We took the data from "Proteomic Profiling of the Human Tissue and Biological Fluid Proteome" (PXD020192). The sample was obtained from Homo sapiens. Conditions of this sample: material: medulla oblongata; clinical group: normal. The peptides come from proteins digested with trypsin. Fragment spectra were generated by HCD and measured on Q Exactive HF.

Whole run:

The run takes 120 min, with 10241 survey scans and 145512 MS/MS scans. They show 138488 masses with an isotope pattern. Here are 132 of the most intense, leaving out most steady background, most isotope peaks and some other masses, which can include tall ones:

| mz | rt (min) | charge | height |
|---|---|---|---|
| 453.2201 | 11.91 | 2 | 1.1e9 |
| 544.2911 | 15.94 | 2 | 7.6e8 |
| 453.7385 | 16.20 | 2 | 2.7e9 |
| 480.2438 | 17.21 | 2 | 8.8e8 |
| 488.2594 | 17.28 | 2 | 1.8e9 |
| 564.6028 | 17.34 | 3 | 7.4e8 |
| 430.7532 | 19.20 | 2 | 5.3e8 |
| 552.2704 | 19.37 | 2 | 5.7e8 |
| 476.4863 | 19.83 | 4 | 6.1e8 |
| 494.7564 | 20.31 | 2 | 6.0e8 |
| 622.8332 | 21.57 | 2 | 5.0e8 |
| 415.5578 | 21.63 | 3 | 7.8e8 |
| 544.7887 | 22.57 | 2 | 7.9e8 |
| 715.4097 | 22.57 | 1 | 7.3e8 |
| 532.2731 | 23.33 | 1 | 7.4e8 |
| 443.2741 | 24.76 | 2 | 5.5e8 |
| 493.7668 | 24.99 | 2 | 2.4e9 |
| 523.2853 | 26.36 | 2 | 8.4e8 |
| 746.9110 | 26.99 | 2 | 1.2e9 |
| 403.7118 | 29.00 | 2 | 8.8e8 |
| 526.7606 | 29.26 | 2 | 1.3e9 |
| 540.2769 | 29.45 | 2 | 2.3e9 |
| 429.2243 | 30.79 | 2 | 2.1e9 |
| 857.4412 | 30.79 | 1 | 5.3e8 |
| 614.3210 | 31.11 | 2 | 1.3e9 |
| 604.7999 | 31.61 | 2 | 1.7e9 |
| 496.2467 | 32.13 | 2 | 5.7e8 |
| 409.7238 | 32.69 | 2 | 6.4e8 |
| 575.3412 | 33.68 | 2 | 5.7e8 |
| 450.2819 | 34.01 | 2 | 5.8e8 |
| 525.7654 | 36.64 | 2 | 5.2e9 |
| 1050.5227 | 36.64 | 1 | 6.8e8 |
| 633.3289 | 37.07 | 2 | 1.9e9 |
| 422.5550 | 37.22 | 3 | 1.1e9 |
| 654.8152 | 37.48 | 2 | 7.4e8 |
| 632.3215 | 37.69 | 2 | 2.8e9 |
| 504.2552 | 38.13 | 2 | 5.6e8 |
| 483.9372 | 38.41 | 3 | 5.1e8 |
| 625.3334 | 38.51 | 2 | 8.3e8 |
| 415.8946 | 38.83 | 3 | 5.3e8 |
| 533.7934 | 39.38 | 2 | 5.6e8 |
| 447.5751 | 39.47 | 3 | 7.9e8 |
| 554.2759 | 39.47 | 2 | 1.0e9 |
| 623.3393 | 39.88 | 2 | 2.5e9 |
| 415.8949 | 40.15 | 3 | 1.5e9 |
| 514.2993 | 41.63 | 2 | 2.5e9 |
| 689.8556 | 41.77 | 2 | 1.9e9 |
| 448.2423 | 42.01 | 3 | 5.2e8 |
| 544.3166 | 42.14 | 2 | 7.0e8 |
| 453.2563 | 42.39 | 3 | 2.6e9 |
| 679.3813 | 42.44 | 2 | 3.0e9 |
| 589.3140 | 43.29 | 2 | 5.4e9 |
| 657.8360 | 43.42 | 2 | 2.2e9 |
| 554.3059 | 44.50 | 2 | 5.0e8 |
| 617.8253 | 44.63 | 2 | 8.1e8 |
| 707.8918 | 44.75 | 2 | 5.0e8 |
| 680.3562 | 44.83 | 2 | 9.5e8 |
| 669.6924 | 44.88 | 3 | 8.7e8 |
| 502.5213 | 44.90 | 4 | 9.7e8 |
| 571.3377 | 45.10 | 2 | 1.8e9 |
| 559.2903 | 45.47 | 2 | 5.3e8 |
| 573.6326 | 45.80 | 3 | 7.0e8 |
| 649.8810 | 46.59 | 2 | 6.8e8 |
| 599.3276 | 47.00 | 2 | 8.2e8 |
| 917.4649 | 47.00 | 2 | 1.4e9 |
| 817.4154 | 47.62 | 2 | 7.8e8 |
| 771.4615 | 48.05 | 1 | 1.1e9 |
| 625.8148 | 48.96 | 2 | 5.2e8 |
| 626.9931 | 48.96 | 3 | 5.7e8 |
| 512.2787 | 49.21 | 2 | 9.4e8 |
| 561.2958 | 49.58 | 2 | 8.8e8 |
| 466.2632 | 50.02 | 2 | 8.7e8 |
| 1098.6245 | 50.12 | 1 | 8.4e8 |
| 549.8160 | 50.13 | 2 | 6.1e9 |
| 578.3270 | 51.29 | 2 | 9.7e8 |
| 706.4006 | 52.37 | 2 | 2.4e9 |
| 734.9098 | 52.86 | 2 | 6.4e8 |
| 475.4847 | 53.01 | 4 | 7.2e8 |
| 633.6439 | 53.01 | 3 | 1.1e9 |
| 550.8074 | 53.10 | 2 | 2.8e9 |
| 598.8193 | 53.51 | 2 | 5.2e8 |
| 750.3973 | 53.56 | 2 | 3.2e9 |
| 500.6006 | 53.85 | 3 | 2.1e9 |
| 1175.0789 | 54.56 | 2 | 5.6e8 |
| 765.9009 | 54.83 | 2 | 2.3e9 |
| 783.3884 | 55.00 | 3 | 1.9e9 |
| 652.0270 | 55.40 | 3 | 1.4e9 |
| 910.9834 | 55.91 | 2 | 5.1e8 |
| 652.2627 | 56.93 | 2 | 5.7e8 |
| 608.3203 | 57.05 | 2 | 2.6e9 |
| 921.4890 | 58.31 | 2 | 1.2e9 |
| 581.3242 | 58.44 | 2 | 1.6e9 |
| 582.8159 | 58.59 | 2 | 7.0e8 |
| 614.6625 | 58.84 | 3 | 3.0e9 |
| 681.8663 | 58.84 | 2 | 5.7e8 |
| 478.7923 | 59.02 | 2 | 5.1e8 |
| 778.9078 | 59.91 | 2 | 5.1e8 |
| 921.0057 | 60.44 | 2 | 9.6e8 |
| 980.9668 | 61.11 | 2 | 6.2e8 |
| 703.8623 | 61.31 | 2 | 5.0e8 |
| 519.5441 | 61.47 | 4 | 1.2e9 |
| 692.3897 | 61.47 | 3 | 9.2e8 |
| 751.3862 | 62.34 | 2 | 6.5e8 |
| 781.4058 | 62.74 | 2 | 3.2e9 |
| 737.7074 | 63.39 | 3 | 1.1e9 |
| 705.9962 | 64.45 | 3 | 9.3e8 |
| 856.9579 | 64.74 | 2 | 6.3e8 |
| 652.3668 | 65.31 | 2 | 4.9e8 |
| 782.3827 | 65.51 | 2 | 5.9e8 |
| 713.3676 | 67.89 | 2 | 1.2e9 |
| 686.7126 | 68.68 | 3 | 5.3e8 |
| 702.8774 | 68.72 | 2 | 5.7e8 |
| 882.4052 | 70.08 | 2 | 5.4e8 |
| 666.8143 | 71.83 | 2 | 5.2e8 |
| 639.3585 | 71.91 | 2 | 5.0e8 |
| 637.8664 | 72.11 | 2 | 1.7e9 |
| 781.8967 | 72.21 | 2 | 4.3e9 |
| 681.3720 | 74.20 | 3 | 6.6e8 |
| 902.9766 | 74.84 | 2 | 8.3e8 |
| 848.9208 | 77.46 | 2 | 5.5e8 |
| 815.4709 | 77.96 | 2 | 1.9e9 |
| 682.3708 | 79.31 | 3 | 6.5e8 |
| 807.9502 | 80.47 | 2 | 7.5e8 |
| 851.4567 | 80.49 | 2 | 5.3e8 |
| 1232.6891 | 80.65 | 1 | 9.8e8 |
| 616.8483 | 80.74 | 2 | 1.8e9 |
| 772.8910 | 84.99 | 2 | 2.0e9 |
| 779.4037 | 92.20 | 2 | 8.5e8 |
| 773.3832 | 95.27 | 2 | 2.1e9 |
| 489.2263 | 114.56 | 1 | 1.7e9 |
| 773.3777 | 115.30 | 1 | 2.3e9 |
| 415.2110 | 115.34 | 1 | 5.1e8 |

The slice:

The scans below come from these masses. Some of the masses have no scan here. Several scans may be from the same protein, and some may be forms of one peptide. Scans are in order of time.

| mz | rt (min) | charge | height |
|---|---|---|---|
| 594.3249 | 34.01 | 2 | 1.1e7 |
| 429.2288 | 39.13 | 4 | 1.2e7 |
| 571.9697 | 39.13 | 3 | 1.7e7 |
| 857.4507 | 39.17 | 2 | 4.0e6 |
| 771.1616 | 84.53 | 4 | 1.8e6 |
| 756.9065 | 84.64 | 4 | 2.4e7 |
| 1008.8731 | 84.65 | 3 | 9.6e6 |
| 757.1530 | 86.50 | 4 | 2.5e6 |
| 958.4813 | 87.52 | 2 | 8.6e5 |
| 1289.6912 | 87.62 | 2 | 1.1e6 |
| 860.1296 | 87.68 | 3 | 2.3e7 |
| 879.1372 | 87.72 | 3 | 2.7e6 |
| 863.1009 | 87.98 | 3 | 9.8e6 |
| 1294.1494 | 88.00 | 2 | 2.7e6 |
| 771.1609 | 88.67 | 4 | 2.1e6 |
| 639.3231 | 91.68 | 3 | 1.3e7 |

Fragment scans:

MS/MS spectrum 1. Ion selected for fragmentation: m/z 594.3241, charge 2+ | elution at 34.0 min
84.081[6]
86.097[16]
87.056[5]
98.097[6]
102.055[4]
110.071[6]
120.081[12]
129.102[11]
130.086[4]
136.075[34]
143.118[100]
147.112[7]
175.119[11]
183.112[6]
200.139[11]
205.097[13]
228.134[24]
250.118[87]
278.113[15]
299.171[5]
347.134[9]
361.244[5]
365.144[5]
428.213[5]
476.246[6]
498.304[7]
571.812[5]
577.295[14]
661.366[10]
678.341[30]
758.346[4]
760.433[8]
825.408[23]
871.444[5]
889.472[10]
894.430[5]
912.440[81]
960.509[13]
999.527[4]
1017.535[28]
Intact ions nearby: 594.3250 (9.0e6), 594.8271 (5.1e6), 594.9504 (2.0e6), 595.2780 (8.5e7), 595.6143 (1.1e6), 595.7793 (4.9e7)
What each peak is:
147.112  y1+ +K
361.244  y3+ +TL
498.304  y4+ +H
661.366  y5+ +Y
760.433  y6+ +V
889.472  y7+ +E
960.509  y8+ +A
1017.535  y9+ +G
228.134  b2+ +(+57.02)-LG
299.171  b3+ +A
428.213  b4+ +E
129.102  y1-H2O+
130.086  y1-NH3+
999.527  y9-H2O+
143.118  a1+
200.139  a2+
84.081  immonium K-NH3
86.097  immonium L/I
102.055  immonium E
110.071  immonium H
136.075  immonium Y
Match: (+57.02)-LGAEVYHTLK
Confidence: 0.80
Other candidates: n/a
Protein: Gamma-enolase (ENO2, P09104), if the peptide is right

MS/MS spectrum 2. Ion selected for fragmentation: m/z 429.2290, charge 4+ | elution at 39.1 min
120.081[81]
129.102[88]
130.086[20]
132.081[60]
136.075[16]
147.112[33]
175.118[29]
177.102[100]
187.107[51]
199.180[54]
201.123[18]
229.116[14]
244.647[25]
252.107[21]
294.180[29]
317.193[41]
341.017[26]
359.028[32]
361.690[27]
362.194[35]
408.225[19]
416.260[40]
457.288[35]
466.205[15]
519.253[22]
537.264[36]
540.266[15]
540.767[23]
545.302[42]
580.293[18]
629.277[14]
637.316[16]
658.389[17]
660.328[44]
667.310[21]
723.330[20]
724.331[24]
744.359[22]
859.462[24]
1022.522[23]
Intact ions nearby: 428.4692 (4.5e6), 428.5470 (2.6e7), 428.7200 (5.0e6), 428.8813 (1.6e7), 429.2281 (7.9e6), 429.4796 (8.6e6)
What each peak is:
175.118  y1+ +R
317.193  y3+ +AA
416.260  y4+ +V
545.302  y5+ +E
660.328  y6+ +D
859.462  y8+ +AK
1022.522  y9+ +Y
580.293  y10++ +H
637.316  y11++ +N
744.359  y13++ +DV
199.180  a2+
466.205  DVNH internal
136.075  immonium Y
Match: LIDVNHYAKDEVAAR
Confidence: 0.99
Other candidates: n/a
Protein: Spectrin alpha chain, non-erythrocytic 1 (SPTAN1, Q13813)

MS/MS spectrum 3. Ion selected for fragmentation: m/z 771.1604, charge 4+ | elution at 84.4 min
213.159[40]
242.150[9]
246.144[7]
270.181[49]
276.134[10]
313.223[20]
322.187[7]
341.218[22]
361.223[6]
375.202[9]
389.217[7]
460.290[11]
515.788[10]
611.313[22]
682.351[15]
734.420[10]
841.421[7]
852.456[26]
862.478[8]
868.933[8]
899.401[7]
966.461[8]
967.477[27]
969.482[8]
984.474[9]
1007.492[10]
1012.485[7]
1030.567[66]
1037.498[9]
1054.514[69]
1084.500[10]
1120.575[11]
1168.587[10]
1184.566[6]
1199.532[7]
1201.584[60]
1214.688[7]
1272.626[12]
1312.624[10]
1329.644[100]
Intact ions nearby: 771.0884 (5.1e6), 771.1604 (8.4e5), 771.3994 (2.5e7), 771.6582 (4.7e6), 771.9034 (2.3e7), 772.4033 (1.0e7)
What each peak is: none
Match: none found

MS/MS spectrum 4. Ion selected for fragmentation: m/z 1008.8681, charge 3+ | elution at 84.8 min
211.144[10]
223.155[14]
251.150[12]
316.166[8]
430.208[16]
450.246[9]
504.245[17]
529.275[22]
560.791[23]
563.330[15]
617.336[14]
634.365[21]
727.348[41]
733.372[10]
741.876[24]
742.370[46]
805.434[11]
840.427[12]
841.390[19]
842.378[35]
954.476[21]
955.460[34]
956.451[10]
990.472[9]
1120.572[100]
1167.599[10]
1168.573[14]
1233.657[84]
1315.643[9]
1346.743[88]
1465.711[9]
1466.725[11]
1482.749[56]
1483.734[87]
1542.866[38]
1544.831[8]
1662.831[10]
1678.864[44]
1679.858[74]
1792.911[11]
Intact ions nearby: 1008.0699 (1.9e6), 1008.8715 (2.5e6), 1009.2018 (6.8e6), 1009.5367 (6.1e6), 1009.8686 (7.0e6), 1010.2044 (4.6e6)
What each peak is:
727.348  y8+
841.390  y9+ +N
954.476  y10+ +I
1167.599  y12+ +NV
1482.749  y15+ +PAF
741.876  y15++
1678.864  y17+ +PV
251.150  b2+ +HI
450.246  b4+ +AQ
563.330  b5+ +L
634.365  b6+ +A
805.434  b8+ +GN
504.245  b10++ +SD
1120.572  b11+ +L
560.791  b11++
1233.657  b12+ +I
617.336  b12++
1346.743  b13+ +L
1542.866  b15+ +PV
1465.711  y15-NH3+
990.472  b10-NH3+
223.155  a2+
211.144  LP internal
316.166  PAF internal
430.208  PAFN internal
529.275  PAFNV internal
1466.725  y15-NH3+ iso1
1679.858  y17+ iso1
Match: HIAQLAGNSDLILPVPAFNVINGGSHAGNK
Confidence: 0.90
Other candidates: n/a
Protein: Gamma-enolase (ENO2, P09104)

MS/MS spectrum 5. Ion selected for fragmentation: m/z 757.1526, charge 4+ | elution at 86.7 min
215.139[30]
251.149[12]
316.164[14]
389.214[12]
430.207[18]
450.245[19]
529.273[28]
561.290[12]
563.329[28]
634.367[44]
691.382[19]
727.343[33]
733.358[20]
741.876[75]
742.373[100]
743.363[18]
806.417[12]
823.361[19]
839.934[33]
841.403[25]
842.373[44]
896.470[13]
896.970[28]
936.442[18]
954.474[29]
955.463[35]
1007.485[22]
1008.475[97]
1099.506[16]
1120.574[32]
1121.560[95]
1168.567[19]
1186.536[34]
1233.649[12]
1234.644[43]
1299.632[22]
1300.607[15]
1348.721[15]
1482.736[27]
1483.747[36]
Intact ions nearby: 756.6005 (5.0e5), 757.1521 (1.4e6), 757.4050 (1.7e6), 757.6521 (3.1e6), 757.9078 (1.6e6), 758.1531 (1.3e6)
Compared with scan 4, this peptide measures about 1.00 Da heavier. Recurring here: scan 4's b4+, b5+, b6+, y8+, y9+, y10+, y15+ and y15++. Moved by the same mass, divided by the ion's charge: that scan's b8+ to 806.417, b11+ to 1121.560, b11++ to 561.290, b12+ to 1234.644.
What each peak is:
389.214  y4+
727.343  y8+
841.403  y9+ +N
954.474  y10+ +I
1482.736  y15+
741.876  y15++
839.934  y17++ +PV
896.470  y18++ +L
251.149  b2+ +HI
450.245  b4+ +AQ
563.329  b5+ +L
634.367  b6+ +A
691.382  b7+ +G
806.417  b8+ +N(+0.98)
1008.475  b10+ +SD
1121.560  b11+ +L
561.290  b11++
1234.644  b12+ +I
733.358  y15-NH3++
316.164  PAF internal
430.207  PAFN internal
529.273  PAFNV internal
742.373  y15++ iso1
896.970  y18++ iso1
1483.747  y15+ iso1
Match: HIAQLAGN(+0.98)SDLILPVPAFNVINGGSHAGNK
Confidence: 0.95
Other candidates: n/a
Protein: Gamma-enolase (ENO2, P09104)

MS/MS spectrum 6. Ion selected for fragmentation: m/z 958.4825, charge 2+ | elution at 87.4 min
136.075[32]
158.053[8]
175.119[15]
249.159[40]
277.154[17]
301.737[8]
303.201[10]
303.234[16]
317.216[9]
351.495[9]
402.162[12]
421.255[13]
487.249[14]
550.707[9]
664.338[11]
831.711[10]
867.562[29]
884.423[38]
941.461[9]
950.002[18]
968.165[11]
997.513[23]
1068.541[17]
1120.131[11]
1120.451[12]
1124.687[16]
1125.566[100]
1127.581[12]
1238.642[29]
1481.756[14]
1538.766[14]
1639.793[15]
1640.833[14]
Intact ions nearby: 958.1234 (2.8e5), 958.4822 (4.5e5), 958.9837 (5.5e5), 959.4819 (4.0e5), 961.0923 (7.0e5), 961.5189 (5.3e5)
What each peak is:
175.119  y1+ +R
421.255  y3+ +FV
884.423  y6+ +YQD(+57.02)
997.513  y7+ +L
1068.541  y8+ +A
1125.566  y9+ +G
1238.642  y10+ +L
1481.756  y12+ +DQ
1538.766  y13+ +G
1639.793  y14+ +T
277.154  b2+ +YI
249.159  a2+
402.162  TGDQ internal
136.075  immonium Y
Match: YITGDQLGALYQD(+57.02)FVR
Confidence: 0.50
Other candidates: n/a
Protein: Gamma-enolase (ENO2, P09104), if the peptide is right

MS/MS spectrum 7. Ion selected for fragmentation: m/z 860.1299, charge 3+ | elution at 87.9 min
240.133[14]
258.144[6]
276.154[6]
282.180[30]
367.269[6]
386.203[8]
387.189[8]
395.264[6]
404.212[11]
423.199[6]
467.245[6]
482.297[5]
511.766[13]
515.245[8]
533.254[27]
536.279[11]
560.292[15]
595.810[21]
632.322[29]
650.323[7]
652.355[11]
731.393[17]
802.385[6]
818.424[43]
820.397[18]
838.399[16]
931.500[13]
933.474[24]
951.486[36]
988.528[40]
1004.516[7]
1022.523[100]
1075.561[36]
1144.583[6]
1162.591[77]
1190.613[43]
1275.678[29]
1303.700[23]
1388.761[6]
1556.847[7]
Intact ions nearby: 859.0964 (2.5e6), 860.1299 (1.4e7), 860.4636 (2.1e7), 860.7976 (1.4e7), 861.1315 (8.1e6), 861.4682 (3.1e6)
What each peak is:
276.154  y2+ +EK
404.212  y3+ +Q
533.254  y4+ +E
632.322  y5+ +V
731.393  y6+ +V
818.424  y7+ +S
931.500  y8+ +L
988.528  y9+ +G
1075.561  y10+ +S
1162.591  y11+ +S
1275.678  y12+ +I
1388.761  y13+ +L
1556.847  y15+ +PA
423.199  b4+
536.279  b5+ +I
650.323  b6+ +N
838.399  b8+ +ST
951.486  b9+ +I
1022.523  b10+ +A
511.766  b10++
560.292  b11++ +P
1190.613  b12+ +A
595.810  b12++
1303.700  b13+ +L
652.355  b13++
386.203  y3-H2O+
387.189  y3-NH3+
515.245  y4-H2O+
1144.583  y11-H2O+
820.397  b8-H2O+
933.474  b9-H2O+
467.245  b9-H2O++
1004.516  b10-H2O+
258.144  a3+
240.133  APA internal
282.180  IAP internal
395.264  PALI internal
482.297  PALIS internal
Match: AVDHINSTIAPALISSGLSVVEQEK
Confidence: 0.99
Other candidates: n/a
Protein: Gamma-enolase (ENO2, P09104)

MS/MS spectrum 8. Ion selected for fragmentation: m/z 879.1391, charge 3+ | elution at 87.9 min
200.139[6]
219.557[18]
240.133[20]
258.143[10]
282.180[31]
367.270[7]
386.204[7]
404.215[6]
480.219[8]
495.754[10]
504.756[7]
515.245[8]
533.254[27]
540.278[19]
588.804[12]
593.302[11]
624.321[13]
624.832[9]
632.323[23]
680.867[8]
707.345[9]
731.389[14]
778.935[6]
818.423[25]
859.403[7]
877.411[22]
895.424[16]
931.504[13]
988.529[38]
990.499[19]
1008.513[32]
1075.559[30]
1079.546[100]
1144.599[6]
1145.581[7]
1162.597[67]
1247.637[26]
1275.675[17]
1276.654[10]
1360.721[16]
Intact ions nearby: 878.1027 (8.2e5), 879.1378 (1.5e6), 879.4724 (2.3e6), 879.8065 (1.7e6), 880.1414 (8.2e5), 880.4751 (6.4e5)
What each peak is:
404.215  y3+ +QEK
533.254  y4+ +E
632.323  y5+ +V
731.389  y6+ +V
818.423  y7+ +S
931.504  y8+ +L
988.529  y9+ +G
1075.559  y10+ +S
1162.597  y11+ +S
1275.675  y12+ +I
778.935  y15++ +PAL
480.219  b4+
593.302  b5+ +I
707.345  b6+ +N
895.424  b8+ +ST
1008.513  b9+ +I
504.756  b9++
1079.546  b10+ +A
540.278  b10++
588.804  b11++ +P
1247.637  b12+ +A
624.321  b12++
1360.721  b13+ +L
680.867  b13++
386.204  y3-H2O+
515.245  y4-H2O+
877.411  b8-H2O+
990.499  b9-H2O+
495.754  b9-H2O++
258.143  a3+
240.133  APA internal
282.180  IAP internal
Match: AVDH(+57.02)INSTIAPALISSGLSVVEQEK
Confidence: 0.40
Other candidates: (+57.02)-AVDHINSTIAPALISSGLSVVEQEK - 0.25
Protein: Gamma-enolase (ENO2, P09104), if the peptide is right

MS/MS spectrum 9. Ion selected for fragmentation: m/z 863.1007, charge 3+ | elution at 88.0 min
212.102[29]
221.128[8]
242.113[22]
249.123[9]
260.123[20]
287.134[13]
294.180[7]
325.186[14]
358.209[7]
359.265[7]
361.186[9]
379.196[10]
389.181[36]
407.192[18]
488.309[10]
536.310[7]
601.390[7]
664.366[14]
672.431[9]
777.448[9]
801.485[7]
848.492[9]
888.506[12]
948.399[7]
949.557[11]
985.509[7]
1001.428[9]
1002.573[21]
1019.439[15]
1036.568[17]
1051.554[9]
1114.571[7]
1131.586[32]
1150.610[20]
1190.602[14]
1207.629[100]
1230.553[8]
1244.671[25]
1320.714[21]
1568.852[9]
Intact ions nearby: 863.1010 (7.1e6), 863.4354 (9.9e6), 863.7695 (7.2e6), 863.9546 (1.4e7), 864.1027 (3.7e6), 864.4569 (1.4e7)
What each peak is:
359.265  y3+ +LVK
488.309  y4+ +E
601.390  y5+ +L
672.431  y6+ +A
801.485  y7+ +E
888.506  y8+ +S
1131.586  y10+ +EN
1244.671  y11+ +L
1568.852  y14+ +PNI
287.134  b3+ +ATN
948.399  b10+
1019.439  b11+ +A
1230.553  b13+ +PN
985.509  y9-NH3+
1114.571  y10-NH3+
1001.428  b11-H2O+
325.186  PNI internal
Match: ATNVGDEGGFAPNILENSEALELVK
Confidence: 0.99
Other candidates: n/a
Protein: Gamma-enolase (ENO2, P09104)

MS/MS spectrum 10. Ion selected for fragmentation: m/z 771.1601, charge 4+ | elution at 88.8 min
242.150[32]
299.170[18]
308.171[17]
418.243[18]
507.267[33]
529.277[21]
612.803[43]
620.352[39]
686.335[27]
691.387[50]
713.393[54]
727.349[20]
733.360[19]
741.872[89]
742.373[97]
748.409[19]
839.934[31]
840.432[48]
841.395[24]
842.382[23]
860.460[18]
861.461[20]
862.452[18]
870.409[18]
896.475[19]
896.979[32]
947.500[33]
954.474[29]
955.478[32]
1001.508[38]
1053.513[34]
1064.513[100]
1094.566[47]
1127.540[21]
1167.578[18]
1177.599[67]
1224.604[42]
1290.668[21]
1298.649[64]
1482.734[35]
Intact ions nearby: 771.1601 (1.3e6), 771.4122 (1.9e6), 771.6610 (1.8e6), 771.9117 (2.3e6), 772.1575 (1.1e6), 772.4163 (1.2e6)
What each peak is:
727.349  y8+
841.395  y9+ +N
954.474  y10+ +I
1167.578  y12+ +NV
1482.734  y15+ +PAF
741.872  y15++
839.934  y17++ +PV
896.475  y18++ +L
308.171  b2+ +(+57.02)-HI
507.267  b4+ +AQ
620.352  b5+ +L
691.387  b6+ +A
748.409  b7+ +G
862.452  b8+ +N
1064.513  b10+ +SD
1177.599  b11+ +L
1290.668  b12+ +I
733.360  y15-NH3++
242.150  QL internal
529.277  PAFNV internal
742.373  y15++ iso1
840.432  y17++ iso1
896.979  y18++ iso1
955.478  y10+ iso1
Match: (+57.02)-HIAQLAGNSDLILPVPAFNVINGGSHAGNK
Confidence: 0.40
Other candidates: H(+57.02)IAQLAGNSDLILPVPAFNVINGGSHAGNK - 0.30
Protein: Gamma-enolase (ENO2, P09104), if the peptide is right

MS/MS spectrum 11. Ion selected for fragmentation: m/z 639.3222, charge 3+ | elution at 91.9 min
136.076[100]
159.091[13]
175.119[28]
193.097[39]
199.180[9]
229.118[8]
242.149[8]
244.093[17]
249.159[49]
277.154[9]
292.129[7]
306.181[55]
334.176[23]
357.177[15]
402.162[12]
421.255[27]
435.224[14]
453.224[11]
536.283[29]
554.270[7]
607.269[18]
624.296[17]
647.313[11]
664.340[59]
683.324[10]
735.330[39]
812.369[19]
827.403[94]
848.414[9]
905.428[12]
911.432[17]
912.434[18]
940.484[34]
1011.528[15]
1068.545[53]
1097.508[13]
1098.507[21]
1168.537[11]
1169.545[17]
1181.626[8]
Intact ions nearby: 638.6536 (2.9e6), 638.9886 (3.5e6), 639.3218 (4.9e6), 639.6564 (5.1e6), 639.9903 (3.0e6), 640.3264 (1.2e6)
What each peak is:
175.119  y1+ +R
421.255  y3+ +FV
536.283  y4+ +D
664.340  y5+ +Q
827.403  y6+ +Y
940.484  y7+ +L
1011.528  y8+ +A
1068.545  y9+ +G
1181.626  y10+ +L
334.176  b2+ +(+57.02)-YI
435.224  b3+ +T
607.269  b5+ +GD
735.330  b6+ +Q
848.414  b7+ +L
905.428  b8+ +G
647.313  y5-NH3+
193.097  a1+
306.181  a2+
242.149  QL internal
244.093  DQ internal
249.159  LY-CO internal
277.154  LY internal
292.129  YQ internal
357.177  DQL internal
402.162  TGDQ internal
136.076  immonium Y
Match: (+57.02)-YITGDQLGALYQDFVR
Confidence: 0.70
Other candidates: n/a
Protein: Gamma-enolase (ENO2, P09104), if the peptide is right

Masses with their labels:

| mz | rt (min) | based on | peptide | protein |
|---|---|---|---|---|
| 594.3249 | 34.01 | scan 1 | (+57.02)-LGAEVYHTLK (uncertain) | ENO2, if the peptide is right |
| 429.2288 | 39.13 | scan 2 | LIDVNHYAKDEVAAR | SPTAN1 |
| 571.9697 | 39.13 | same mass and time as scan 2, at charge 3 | LIDVNHYAKDEVAAR | SPTAN1 |
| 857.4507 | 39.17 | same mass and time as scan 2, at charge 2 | LIDVNHYAKDEVAAR | SPTAN1 |
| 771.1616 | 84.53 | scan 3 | no label | - |
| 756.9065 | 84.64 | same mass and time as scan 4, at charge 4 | HIAQLAGNSDLILPVPAFNVINGGSHAGNK | ENO2 |
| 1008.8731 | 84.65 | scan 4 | HIAQLAGNSDLILPVPAFNVINGGSHAGNK | ENO2 |
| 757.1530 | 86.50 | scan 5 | HIAQLAGN(+0.98)SDLILPVPAFNVINGGSHAGNK | ENO2 |
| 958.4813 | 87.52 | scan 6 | YITGDQLGALYQD(+57.02)FVR (uncertain) | ENO2, if the peptide is right |
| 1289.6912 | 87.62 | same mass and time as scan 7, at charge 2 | AVDHINSTIAPALISSGLSVVEQEK | ENO2 |
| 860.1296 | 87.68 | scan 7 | AVDHINSTIAPALISSGLSVVEQEK | ENO2 |
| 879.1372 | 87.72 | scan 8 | AVDH(+57.02)INSTIAPALISSGLSVVEQEK (only a guess) | ENO2, if the peptide is right |
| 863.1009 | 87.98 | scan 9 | ATNVGDEGGFAPNILENSEALELVK | ENO2 |
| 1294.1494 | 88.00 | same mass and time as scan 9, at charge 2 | ATNVGDEGGFAPNILENSEALELVK | ENO2 |
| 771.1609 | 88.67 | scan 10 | (+57.02)-HIAQLAGNSDLILPVPAFNVINGGSHAGNK (only a guess) | ENO2, if the peptide is right |
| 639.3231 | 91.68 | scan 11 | (+57.02)-YITGDQLGALYQDFVR (uncertain) | ENO2, if the peptide is right |

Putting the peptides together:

- Scans 4, 5, 7 and 9: 3 peptides of Gamma-enolase (ENO2, P09104). These scans cover residues 65-89, 133-162 and 204-228 of its 434 residues. Scans 1, 6, 8, 10 and 11 may belong here too.